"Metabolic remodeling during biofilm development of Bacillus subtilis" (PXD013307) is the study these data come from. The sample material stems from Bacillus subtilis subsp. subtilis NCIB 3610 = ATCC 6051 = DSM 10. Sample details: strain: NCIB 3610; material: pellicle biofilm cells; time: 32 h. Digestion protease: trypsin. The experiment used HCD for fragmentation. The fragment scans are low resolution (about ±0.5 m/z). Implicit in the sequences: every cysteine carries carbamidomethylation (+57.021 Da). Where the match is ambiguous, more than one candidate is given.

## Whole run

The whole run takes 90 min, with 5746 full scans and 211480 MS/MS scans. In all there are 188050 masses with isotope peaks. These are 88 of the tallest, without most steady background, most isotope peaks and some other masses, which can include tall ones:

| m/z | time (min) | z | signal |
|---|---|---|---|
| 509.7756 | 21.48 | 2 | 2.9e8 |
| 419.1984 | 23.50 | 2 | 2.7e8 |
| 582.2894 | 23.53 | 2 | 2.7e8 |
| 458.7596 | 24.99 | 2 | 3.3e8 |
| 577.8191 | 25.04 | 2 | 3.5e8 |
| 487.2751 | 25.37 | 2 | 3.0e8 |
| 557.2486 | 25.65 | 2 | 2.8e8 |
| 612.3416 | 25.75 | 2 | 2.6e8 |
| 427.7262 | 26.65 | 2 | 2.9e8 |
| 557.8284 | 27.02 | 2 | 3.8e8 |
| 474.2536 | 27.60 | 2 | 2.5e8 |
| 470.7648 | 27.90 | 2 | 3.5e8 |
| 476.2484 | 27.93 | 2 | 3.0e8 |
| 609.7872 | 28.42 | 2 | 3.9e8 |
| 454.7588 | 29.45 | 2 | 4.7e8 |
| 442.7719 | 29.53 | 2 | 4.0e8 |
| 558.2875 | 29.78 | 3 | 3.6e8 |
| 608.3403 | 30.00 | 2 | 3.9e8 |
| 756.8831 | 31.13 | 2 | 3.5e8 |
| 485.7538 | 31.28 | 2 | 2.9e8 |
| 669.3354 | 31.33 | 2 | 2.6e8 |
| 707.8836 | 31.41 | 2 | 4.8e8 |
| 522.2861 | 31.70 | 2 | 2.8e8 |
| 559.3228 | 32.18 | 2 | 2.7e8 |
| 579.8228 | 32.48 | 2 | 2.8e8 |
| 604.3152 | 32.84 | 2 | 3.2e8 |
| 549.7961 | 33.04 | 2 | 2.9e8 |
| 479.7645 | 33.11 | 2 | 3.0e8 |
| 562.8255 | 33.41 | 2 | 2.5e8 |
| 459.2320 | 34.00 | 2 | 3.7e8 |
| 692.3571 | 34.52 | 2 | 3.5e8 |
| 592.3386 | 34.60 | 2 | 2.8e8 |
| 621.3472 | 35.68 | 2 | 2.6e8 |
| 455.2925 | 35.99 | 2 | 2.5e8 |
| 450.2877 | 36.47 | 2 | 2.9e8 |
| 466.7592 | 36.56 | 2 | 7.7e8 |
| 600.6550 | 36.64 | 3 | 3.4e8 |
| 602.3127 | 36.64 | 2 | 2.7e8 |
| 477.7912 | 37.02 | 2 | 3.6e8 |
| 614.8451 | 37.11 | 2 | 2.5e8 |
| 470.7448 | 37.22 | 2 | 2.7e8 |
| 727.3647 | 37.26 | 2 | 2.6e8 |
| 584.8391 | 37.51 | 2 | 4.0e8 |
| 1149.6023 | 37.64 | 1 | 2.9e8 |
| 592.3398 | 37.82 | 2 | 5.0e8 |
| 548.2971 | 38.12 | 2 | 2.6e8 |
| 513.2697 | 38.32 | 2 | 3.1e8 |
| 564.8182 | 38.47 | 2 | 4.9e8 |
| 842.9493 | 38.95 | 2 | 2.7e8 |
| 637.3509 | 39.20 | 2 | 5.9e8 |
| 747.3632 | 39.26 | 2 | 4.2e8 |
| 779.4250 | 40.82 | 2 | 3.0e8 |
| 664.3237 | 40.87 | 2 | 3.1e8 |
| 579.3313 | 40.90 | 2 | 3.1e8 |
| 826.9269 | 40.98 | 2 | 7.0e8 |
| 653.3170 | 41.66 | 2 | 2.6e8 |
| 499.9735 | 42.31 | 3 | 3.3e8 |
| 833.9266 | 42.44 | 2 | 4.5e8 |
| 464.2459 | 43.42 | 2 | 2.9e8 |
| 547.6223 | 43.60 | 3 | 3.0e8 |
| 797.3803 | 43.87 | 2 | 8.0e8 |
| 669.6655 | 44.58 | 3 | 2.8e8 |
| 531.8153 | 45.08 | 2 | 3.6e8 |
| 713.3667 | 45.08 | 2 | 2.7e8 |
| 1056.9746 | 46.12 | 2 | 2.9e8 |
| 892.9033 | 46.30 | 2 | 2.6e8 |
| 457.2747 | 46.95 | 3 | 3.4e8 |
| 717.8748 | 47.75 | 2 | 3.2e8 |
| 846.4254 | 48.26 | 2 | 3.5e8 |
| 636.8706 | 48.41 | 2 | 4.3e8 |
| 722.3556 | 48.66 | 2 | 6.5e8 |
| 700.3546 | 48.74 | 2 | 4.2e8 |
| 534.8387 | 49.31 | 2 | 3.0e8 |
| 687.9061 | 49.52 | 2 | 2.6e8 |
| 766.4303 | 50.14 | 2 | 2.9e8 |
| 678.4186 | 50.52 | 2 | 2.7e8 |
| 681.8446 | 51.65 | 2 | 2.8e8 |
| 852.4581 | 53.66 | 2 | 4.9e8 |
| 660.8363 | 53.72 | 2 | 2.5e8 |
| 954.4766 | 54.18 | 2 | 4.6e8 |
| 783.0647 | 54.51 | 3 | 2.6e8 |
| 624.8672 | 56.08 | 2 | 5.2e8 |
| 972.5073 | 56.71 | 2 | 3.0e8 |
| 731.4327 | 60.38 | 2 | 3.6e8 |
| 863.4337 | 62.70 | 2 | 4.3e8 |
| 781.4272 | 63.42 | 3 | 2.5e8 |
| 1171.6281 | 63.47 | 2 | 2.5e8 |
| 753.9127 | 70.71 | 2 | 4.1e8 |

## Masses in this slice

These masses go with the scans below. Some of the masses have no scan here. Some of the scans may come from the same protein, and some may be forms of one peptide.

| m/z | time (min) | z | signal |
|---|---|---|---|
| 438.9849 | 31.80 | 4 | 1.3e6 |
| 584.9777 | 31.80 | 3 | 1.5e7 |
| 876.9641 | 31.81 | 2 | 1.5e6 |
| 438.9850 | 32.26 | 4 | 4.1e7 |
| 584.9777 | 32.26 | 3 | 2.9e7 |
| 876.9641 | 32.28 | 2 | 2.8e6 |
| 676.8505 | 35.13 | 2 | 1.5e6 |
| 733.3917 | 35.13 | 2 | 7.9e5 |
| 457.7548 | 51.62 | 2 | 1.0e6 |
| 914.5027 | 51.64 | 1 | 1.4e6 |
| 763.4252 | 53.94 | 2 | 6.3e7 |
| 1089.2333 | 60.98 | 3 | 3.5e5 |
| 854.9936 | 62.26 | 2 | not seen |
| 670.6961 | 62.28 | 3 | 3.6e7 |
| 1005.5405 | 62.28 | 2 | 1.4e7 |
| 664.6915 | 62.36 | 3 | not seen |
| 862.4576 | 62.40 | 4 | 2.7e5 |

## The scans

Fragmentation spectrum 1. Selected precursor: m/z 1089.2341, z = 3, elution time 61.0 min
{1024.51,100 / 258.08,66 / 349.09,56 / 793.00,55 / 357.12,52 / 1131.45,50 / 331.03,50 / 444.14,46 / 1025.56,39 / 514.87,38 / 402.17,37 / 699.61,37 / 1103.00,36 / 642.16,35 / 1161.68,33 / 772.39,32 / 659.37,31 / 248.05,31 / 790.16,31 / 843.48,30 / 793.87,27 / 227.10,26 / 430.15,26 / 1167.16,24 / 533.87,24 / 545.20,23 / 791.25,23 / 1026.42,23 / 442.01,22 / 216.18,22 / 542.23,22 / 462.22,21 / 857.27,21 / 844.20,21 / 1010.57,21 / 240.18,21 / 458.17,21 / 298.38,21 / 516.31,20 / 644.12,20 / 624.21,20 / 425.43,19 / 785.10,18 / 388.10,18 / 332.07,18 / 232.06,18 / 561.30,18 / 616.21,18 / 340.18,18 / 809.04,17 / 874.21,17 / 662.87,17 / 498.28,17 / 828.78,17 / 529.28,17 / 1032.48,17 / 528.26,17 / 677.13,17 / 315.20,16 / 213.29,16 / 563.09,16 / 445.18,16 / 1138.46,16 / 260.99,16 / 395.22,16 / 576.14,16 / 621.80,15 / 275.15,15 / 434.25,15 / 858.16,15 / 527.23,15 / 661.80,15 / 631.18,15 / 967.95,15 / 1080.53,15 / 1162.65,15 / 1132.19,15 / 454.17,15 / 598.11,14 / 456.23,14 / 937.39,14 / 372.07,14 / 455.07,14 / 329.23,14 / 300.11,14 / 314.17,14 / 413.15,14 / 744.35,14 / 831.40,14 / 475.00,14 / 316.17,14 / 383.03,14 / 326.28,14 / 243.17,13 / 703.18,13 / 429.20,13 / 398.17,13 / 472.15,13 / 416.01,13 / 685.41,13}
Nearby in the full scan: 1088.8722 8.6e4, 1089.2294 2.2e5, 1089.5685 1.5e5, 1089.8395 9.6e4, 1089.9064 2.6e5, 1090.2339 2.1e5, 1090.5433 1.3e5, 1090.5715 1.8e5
Proposed sequence: SCTITNIGSAGGQWFTPVINHPEVAILGIGR, 0.99
Protein: Dihydrolipoyllysine-residue acetyltransferase component of pyruvate dehydrogenase complex (pdhC, P21883)
Annotated peaks:
- 232.06: y2
- 248.05: b2
- 258.08: y5++
- 331.03: b3-H2O
- 349.09: b3
- 402.17: y4
- 444.14: b4-H2O
- 445.18: b4-H2O isotope
- 462.22: b4
- 545.20: b5-H2O
- 677.13: b6
- 699.61: y7
- 790.16: b7
- 793.00: y15++
- 843.48: y16++
- 1024.51: y10
- 1025.56: y10 isotope
- 1103.00: y20++
- 1131.45: y21++
- 1161.68: y11
- 1162.65: y11 isotope

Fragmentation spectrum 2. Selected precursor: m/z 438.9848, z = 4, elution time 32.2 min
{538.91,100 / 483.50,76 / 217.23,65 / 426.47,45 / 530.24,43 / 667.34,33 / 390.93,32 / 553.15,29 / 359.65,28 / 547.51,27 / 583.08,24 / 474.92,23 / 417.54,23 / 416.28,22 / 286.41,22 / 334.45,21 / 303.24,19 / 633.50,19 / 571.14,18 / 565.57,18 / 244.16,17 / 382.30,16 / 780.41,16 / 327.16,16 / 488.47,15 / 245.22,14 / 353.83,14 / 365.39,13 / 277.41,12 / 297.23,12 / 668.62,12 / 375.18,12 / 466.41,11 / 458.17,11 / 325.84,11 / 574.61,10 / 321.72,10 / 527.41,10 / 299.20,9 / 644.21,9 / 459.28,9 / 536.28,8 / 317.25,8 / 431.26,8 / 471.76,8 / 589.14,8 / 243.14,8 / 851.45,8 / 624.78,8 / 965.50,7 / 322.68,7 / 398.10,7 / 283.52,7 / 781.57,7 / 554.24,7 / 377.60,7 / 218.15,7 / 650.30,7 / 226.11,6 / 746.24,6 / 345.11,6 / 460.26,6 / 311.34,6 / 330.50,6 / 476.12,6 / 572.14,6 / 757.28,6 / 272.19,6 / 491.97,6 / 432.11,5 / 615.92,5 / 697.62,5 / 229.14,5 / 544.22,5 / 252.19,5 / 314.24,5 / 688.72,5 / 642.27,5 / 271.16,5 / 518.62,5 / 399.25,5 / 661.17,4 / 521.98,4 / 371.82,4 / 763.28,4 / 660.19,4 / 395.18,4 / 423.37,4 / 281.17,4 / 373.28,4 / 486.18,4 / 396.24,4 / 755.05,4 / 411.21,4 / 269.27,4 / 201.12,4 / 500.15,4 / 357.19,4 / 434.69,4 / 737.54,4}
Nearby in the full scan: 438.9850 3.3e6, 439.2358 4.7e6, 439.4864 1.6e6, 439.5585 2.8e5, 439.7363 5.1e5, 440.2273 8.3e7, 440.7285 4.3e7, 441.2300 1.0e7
Proposed sequence: MIDGATAQNALNHIKR, 0.99
Protein: Dihydrolipoyllysine-residue acetyltransferase component of pyruvate dehydrogenase complex (pdhC, P21883)
Annotated peaks:
- 217.23: a2
- 277.41: y4++
- 303.24: y2
- 334.45: y5++
- 365.39: y9+++
- 390.93: y6++
- 416.28: y3
- 426.47: y7++
- 483.50: y8++
- 536.28: y4-NH3
- 547.51: y9++
- 553.15: y4
- 554.24: y4 isotope
- 571.14: b6-H2O
- 572.14: b6-H2O isotope
- 583.08: y10++
- 589.14: b6
- 633.50: y11++
- 667.34: y5
- 755.05: y14++
- 780.41: y6
- 781.57: y6 isotope
- 851.45: y7
- 965.50: y8

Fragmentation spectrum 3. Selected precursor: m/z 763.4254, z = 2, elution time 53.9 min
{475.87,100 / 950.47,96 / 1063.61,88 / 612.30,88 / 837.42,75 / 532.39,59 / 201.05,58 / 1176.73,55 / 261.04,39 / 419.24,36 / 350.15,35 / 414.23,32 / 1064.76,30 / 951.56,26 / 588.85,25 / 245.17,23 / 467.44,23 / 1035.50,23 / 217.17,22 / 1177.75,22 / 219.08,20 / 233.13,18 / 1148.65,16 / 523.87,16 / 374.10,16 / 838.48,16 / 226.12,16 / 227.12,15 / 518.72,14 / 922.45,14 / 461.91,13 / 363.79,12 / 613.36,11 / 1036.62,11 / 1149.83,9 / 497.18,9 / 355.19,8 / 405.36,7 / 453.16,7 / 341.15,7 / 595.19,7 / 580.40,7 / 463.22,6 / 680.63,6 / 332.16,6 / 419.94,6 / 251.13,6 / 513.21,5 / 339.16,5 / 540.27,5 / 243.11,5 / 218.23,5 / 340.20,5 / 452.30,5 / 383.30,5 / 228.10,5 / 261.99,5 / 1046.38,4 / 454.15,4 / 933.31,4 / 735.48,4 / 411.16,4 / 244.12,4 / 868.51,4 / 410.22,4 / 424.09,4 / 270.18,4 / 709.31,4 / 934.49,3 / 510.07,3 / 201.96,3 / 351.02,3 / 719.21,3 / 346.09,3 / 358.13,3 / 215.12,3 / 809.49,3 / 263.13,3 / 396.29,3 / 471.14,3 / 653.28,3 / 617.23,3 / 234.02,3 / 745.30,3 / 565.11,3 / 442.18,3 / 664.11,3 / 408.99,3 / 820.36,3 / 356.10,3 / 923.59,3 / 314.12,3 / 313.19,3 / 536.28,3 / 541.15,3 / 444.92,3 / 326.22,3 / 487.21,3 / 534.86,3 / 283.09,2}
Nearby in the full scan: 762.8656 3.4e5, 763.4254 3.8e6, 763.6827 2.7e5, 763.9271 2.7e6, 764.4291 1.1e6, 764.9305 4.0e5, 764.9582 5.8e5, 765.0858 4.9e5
Proposed sequence: RLLNDPQLILMEA, 0.99
Protein: Dihydrolipoyllysine-residue acetyltransferase component of pyruvate dehydrogenase complex (pdhC, P21883)
Annotated peaks:
- 201.05: y2-H2O
- 219.08: y2
- 270.18: b2
- 332.16: y3-H2O
- 350.15: y3
- 351.02: y3 isotope
- 355.19: a3 or b6++
- 383.30: b3
- 419.24: b7++
- 463.22: y4
- 475.87: b8++
- 497.18: b4
- 532.39: b9++
- 588.85: b10++
- 612.30: b5
- 613.36: b5 isotope
- 709.31: b6
- 809.49: a7
- 820.36: b7-NH3
- 837.42: b7
- 838.48: b7 isotope
- 950.47: b8
- 951.56: b8 isotope
- 1063.61: b9
- 1064.76: b9 isotope
- 1148.65: a10
- 1176.73: b10
- 1177.75: b10 isotope

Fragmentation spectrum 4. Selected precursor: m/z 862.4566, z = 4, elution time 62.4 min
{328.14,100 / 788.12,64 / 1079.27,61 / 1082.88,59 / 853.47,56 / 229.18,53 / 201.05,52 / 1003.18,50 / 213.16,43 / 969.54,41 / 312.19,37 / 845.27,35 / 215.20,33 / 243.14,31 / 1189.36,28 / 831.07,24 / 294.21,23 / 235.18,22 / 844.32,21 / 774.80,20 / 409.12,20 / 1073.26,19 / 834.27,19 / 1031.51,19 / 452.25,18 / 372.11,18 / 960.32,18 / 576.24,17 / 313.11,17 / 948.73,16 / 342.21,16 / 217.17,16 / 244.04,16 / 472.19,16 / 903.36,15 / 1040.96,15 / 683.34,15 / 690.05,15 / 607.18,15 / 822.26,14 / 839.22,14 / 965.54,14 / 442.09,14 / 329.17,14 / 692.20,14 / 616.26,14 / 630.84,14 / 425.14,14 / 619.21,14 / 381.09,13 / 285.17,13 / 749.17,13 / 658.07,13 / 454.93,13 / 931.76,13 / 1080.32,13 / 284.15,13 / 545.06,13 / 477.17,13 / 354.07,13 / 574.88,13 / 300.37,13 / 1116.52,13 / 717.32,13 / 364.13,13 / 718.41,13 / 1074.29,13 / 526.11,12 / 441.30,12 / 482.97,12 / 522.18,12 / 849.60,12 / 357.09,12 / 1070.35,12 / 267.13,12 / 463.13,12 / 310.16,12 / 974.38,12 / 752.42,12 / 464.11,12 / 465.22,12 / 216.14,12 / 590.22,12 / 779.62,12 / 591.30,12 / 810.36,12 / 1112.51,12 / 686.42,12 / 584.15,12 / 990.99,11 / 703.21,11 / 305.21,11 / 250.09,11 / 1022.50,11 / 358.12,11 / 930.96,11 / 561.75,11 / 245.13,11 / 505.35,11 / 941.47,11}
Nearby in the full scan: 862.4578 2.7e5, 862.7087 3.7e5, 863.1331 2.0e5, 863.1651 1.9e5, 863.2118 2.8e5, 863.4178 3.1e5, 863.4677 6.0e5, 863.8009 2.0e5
Proposed sequence: unknown

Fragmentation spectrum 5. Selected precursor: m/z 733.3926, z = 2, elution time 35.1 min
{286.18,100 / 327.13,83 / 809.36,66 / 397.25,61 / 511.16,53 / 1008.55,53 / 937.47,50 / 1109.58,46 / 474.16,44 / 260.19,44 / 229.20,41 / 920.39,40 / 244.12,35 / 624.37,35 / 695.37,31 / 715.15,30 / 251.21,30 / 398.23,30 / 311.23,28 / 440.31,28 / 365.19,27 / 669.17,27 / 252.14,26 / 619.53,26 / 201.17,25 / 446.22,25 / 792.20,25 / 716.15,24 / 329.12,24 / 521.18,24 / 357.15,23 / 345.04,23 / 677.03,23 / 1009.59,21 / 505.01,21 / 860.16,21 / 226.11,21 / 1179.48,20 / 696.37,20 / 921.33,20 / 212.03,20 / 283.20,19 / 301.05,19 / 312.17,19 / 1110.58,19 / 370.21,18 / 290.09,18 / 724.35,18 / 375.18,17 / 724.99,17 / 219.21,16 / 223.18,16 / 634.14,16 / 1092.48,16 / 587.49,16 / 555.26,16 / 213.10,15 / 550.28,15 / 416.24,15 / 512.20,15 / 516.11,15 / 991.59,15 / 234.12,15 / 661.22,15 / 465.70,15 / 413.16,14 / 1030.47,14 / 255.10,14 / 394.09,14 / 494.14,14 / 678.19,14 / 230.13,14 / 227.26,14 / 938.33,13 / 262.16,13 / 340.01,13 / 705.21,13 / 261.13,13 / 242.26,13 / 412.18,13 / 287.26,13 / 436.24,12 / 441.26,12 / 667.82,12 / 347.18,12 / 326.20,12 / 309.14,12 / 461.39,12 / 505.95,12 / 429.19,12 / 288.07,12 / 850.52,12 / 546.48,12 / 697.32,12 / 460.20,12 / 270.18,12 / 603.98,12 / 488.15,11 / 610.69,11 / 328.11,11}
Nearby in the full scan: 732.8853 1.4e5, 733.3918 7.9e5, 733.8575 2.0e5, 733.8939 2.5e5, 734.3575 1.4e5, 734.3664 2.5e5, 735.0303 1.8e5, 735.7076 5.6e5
Proposed sequence: IDGATAQNALNHIK, 0.99
Protein: Dihydrolipoyllysine-residue acetyltransferase component of pyruvate dehydrogenase complex (pdhC, P21883)
Annotated peaks:
- 201.17: a2
- 229.20: b2
- 260.19: y2
- 286.18: b3
- 329.12: a4
- 357.15: b4
- 397.25: y3
- 511.16: y4 or b6-H2O
- 555.26: y10++
- 624.37: y5
- 677.03: y13++
- 695.37: y6
- 724.35: parent-H2O++
- 809.36: y7
- 937.47: y8
- 938.33: y8 isotope
- 1008.55: y9
- 1009.59: y9 isotope
- 1109.58: y10
- 1110.58: y10 isotope

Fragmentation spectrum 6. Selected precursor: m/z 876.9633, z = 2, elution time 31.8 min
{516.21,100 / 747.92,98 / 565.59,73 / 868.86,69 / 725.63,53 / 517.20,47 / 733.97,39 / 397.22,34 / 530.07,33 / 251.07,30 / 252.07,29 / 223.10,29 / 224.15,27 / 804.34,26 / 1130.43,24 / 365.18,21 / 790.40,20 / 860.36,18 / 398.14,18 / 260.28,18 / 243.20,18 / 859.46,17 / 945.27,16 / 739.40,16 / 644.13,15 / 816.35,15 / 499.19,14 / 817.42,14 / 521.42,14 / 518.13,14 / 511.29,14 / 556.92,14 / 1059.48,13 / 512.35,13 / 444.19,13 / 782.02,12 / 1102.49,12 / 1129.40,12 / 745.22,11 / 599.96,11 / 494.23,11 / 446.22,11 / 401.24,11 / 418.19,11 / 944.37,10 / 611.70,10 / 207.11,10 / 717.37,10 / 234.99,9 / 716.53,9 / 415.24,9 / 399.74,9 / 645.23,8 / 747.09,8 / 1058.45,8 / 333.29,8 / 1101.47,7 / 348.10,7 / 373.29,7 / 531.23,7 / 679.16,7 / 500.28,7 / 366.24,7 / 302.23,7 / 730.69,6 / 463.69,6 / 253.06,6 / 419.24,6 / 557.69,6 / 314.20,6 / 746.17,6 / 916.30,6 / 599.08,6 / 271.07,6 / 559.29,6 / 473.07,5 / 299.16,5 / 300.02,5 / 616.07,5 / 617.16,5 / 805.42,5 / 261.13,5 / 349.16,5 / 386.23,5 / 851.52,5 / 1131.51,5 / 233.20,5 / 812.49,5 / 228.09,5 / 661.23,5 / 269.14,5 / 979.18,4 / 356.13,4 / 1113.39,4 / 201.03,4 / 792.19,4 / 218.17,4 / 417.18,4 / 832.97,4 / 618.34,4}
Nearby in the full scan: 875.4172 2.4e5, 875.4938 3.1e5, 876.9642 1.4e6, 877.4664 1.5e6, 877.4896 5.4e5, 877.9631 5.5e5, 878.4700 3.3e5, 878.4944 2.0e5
Compared with scan 5, the neutral mass is about 287.14 Da heavier. Shared peaks include scan 5's y2 and y3. Moved by the same mass: scan 5's b2 to 516.21 (b4 here), b4 to 644.13 (b6 here).
Proposed sequence: RMIDGATAQNALNHIK, 0.99
Protein: Dihydrolipoyllysine-residue acetyltransferase component of pyruvate dehydrogenase complex (pdhC, P21883)
Annotated peaks:
- 243.20: y2-NH3
- 260.28: y2
- 271.07: b2-NH3
- 373.29: a3
- 397.22: y3
- 401.24: b3
- 494.23: y4-NH3
- 499.19: b4-NH3
- 511.29: y4
- 516.21: b4
- 530.07: b10++
- 565.59: b11++
- 644.13: b6
- 717.37: a7
- 745.22: b7
- 746.17: b7 isotope
- 816.35: b8
- 868.86: parent-NH3++
- 944.37: b9
- 1058.45: b10
- 1101.47: a11
- 1129.40: b11

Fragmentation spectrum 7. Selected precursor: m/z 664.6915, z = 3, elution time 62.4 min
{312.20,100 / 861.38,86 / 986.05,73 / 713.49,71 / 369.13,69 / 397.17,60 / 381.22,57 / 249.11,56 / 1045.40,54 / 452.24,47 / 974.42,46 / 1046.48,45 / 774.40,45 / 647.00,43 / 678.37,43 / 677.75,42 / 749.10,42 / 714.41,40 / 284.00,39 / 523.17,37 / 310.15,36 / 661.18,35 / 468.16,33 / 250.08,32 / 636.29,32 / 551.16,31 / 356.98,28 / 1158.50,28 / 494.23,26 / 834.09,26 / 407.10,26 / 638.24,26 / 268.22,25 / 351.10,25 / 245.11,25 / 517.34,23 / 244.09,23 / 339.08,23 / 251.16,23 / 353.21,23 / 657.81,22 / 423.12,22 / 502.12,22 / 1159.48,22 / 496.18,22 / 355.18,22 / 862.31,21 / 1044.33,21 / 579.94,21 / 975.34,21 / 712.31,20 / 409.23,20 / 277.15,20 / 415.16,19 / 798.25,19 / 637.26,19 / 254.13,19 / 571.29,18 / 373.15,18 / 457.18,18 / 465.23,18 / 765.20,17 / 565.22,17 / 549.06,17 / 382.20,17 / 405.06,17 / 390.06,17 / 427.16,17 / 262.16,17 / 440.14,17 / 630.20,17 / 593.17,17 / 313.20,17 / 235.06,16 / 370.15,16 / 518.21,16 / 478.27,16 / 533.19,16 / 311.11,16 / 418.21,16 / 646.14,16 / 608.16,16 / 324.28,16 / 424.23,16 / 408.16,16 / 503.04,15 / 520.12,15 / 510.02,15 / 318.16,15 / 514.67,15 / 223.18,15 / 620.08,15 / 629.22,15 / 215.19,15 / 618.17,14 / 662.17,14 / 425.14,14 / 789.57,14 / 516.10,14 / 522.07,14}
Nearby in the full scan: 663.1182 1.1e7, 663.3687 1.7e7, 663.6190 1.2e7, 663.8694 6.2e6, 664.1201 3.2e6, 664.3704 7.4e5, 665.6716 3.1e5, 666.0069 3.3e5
Proposed sequence: D[Dehydrated]GEIVAAPVLALSLSFDHR, 0.50; else DGE[Dehydrated]IVAAPVLALSLSFDHR, 0.40
Protein: Dihydrolipoyllysine-residue acetyltransferase component of pyruvate dehydrogenase complex (pdhC, P21883)
Annotated peaks for the leading candidate:
- 284.00: b3
- 312.20: y2
- 397.17: b4
- 427.16: y3
- 452.24: y12+++
- 496.18: b5
- 510.02: b11++
- 523.17: y9++
- 579.94: y10++
- 629.22: y11++
- 638.24: b7
- 661.18: y5
- 662.17: y5 isotope
- 678.37: y12++
- 713.49: y13++
- 749.10: y14++
- 774.40: y6
- 861.38: y7
- 862.31: y7 isotope
- 974.42: y8
- 975.34: y8 isotope
- 1045.40: y9
- 1046.48: y9 isotope
- 1158.50: y10
- 1159.48: y10 isotope

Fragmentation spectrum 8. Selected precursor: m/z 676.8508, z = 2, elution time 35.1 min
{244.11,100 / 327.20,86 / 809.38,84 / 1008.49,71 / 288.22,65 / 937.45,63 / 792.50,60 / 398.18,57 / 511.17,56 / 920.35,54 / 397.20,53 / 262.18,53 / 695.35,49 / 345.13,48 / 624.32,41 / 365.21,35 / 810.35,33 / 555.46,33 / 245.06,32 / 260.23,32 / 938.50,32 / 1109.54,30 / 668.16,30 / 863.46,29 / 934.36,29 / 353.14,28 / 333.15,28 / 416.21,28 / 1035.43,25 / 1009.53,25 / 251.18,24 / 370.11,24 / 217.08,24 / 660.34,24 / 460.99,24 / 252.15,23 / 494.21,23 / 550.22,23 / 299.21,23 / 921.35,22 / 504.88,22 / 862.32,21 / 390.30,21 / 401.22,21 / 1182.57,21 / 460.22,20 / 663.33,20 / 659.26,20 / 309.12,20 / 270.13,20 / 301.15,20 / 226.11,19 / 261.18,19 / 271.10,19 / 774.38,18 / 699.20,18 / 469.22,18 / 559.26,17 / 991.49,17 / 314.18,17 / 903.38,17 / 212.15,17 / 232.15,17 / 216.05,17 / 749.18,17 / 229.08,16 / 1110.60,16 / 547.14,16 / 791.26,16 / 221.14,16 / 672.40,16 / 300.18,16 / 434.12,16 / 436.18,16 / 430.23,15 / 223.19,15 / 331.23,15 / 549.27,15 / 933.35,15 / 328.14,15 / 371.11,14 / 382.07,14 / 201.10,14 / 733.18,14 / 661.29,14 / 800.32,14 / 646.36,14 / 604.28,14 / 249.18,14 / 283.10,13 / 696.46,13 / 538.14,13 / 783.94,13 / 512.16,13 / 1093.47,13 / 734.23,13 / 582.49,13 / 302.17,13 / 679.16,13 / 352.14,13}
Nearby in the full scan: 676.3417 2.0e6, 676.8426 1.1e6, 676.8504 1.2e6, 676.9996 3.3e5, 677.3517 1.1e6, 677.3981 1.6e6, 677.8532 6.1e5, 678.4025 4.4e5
Compared with scan 5, the neutral mass is about 113.08 Da lighter. The two peak together, so the shorter may have broken off the longer in the ion source. Shared peaks include scan 5's y3, y5, y6, y7, y8, y9, y10 and y10++. Shifted by that mass: scan 5's b4 to 244.11 (b3 here).
Proposed sequence: DGATAQNALNHIK, 0.99
Protein: Dihydrolipoyllysine-residue acetyltransferase component of pyruvate dehydrogenase complex (pdhC, P21883)
Annotated peaks:
- 216.05: a3
- 226.11: b3-H2O
- 244.11: b3
- 260.23: y2
- 345.13: b4
- 397.20: y3
- 398.18: b5-H2O
- 416.21: b5
- 469.22: y8++
- 494.21: y4-NH3
- 504.88: y9++
- 511.17: y4
- 512.16: y4 isotope
- 555.46: y10++
- 624.32: y5
- 695.35: y6
- 696.46: y6 isotope
- 809.38: y7
- 810.35: y7 isotope
- 937.45: y8
- 938.50: y8 isotope
- 991.49: y9-NH3
- 1008.49: y9
- 1009.53: y9 isotope
- 1093.47: b11
- 1109.54: y10
- 1110.60: y10 isotope

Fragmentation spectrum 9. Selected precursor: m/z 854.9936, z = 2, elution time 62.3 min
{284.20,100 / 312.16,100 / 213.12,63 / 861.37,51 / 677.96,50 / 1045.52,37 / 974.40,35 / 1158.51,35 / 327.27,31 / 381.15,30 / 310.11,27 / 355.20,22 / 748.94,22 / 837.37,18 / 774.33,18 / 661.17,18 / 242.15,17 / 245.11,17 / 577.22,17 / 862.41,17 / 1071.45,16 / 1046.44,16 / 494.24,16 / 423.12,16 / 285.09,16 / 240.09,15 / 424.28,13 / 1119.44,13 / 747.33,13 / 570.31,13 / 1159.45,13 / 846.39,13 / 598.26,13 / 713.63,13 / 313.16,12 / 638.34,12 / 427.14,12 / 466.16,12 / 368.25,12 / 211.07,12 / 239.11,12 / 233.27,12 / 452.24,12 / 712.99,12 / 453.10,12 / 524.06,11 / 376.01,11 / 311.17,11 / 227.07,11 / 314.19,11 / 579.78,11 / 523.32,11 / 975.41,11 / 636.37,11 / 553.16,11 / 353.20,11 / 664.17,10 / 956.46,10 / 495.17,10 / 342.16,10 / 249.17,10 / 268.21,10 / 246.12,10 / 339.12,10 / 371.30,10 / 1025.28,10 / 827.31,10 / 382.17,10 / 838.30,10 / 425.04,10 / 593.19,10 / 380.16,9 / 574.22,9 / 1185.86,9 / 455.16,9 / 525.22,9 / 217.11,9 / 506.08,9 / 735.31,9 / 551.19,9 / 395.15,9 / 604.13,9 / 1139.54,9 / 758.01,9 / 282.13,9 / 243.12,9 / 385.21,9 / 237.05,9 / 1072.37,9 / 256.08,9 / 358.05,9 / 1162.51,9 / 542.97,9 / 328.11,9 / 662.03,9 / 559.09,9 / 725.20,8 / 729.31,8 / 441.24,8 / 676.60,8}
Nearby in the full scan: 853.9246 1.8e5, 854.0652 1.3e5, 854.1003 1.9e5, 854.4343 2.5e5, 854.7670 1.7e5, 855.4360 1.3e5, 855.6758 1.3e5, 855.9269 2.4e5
Proposed sequence: IVAAPVLALSLSFDHR, 0.99
Protein: Dihydrolipoyllysine-residue acetyltransferase component of pyruvate dehydrogenase complex (pdhC, P21883)
Annotated peaks:
- 213.12: b2
- 256.08: a3
- 284.20: b3
- 312.16: y2
- 327.27: a4
- 355.20: b4
- 427.14: y3
- 452.24: b5
- 523.32: a6 or y9++
- 574.22: y4
- 579.78: y10++
- 636.37: a7
- 661.17: y5
- 662.03: y5 isotope
- 677.96: y12++
- 774.33: y6
- 861.37: y7
- 862.41: y7 isotope
- 956.46: y8-H2O
- 974.40: y8
- 975.41: y8 isotope
- 1045.52: y9
- 1046.44: y9 isotope
- 1158.51: y10
- 1159.45: y10 isotope

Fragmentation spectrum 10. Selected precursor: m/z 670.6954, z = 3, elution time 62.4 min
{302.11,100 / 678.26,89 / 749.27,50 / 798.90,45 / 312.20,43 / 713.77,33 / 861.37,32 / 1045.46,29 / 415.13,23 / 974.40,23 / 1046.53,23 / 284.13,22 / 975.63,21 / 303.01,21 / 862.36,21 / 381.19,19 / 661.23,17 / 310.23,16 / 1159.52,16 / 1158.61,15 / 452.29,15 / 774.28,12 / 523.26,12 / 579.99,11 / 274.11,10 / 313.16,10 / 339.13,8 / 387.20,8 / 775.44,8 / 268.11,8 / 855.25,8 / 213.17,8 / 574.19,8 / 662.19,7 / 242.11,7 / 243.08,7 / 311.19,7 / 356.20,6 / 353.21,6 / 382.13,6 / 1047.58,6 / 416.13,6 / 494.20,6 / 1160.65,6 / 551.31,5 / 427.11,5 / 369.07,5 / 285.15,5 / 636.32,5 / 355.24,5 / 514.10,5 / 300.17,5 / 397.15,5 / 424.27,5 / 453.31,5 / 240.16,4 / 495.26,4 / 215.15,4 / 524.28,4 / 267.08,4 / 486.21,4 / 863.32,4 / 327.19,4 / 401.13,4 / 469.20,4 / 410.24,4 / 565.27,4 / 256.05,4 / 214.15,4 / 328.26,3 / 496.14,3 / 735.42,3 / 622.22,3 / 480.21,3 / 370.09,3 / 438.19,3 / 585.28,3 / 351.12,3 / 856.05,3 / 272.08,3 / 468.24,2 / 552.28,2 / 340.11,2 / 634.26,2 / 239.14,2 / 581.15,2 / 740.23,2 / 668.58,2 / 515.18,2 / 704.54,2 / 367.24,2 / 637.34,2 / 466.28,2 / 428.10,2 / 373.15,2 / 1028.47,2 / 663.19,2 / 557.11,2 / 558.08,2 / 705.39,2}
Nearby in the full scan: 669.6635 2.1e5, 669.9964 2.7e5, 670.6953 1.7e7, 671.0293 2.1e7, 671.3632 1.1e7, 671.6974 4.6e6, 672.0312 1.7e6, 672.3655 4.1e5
Against scan 9, this peptide measures about 301.09 Da heavier. The peaks in common include that scan's y5, y6, y7, y8, y9, y10, y10++ and y12++. Shifted by that mass: scan 9's b2 to 514.10 (b5 here), b3 to 585.28 (b6 here).
Proposed sequence: DGEIVAAPVLALSLSFDHR, 0.99
Protein: Dihydrolipoyllysine-residue acetyltransferase component of pyruvate dehydrogenase complex (pdhC, P21883)
Annotated peaks:
- 274.11: a3
- 302.11: b3
- 312.20: y2
- 397.15: b4-H2O
- 415.13: b4
- 416.13: b4 isotope
- 427.11: y3
- 452.29: y12+++
- 514.10: b5
- 523.26: y9++
- 574.19: y4
- 579.99: y10++
- 585.28: b6
- 661.23: y5
- 662.19: y5 isotope
- 678.26: y12++
- 713.77: y13++
- 749.27: y14++
- 774.28: y6
- 775.44: y6 isotope
- 798.90: y15++
- 861.37: y7
- 862.36: y7 isotope
- 974.40: y8
- 1045.46: y9
- 1046.53: y9 isotope
- 1158.61: y10

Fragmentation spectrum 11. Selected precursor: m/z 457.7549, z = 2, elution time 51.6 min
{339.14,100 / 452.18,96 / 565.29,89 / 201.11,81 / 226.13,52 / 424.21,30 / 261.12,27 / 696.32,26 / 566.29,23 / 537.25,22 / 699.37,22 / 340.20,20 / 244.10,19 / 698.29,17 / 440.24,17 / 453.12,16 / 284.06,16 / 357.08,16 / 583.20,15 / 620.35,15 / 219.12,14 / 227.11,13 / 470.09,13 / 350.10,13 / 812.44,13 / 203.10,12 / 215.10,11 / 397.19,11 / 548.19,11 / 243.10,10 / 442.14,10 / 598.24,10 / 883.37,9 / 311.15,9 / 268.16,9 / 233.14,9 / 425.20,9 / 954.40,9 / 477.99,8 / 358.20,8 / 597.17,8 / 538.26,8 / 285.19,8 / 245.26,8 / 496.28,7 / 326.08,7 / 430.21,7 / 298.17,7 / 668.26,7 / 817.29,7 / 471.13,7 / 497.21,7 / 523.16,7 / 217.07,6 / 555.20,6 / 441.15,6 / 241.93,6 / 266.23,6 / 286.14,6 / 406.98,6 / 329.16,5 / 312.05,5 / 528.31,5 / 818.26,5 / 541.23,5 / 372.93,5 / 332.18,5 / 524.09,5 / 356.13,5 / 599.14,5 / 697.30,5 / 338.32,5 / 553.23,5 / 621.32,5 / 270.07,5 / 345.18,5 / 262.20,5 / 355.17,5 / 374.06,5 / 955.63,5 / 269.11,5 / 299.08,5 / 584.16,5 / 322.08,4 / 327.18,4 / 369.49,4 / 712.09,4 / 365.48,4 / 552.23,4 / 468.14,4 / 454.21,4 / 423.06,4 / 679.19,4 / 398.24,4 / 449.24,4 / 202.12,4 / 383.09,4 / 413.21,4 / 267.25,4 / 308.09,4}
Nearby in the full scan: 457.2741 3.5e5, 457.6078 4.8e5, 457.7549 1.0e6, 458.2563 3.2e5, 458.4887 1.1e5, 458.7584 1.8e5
Compared with scan 3, this peptide measures about 611.34 Da lighter. Shared peaks include scan 3's y2 and y3. Moved by the same mass: scan 3's b7 to 226.13 (b2 here), b8 to 339.14 (b3 here), b9 to 452.18 (b4 here), b10 to 565.29 (b5 here).
Proposed sequence: PQLILMEA, 0.99
Protein: Dihydrolipoyllysine-residue acetyltransferase component of pyruvate dehydrogenase complex (pdhC, P21883)
Annotated peaks:
- 219.12: y2
- 226.13: b2
- 311.15: a3
- 322.08: b3-NH3
- 339.14: b3
- 350.10: y3
- 424.21: a4
- 452.18: b4
- 453.12: b4 isotope
- 548.19: b5-NH3
- 565.29: b5
- 566.29: b5 isotope
- 696.32: b6
- 697.30: b6 isotope
- 817.29: y7

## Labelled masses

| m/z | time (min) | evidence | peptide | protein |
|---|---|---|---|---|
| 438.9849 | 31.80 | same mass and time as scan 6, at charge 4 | RMIDGATAQNALNHIK | pdhC |
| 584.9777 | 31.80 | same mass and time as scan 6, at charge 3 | RMIDGATAQNALNHIK | pdhC |
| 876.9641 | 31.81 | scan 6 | RMIDGATAQNALNHIK | pdhC |
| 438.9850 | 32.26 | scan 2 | MIDGATAQNALNHIKR | pdhC |
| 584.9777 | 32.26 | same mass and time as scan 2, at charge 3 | MIDGATAQNALNHIKR | pdhC |
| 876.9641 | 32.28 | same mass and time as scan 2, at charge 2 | MIDGATAQNALNHIKR | pdhC |
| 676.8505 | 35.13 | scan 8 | DGATAQNALNHIK | pdhC |
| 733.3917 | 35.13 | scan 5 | IDGATAQNALNHIK | pdhC |
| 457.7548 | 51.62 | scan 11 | PQLILMEA | pdhC |
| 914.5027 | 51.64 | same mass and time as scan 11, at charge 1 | PQLILMEA | pdhC |
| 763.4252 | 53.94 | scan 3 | RLLNDPQLILMEA | pdhC |
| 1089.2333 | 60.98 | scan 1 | SCTITNIGSAGGQWFTPVINHPEVAILGIGR | pdhC |
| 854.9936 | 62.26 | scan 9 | IVAAPVLALSLSFDHR | pdhC |
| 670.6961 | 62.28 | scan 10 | DGEIVAAPVLALSLSFDHR | pdhC |
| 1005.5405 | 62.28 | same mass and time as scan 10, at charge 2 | DGEIVAAPVLALSLSFDHR | pdhC |
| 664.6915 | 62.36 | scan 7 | D[Dehydrated]GEIVAAPVLALSLSFDHR (site uncertain) | pdhC |
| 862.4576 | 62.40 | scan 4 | not assigned | - |

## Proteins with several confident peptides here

- Scans 1, 2, 3, 5, 6, 7, 8, 9, 10 and 11: 9 peptides of Dihydrolipoyllysine-residue acetyltransferase component of pyruvate dehydrogenase complex (pdhC, P21883). These scans cover residues 357-387 and 396-442 of its 442 residues.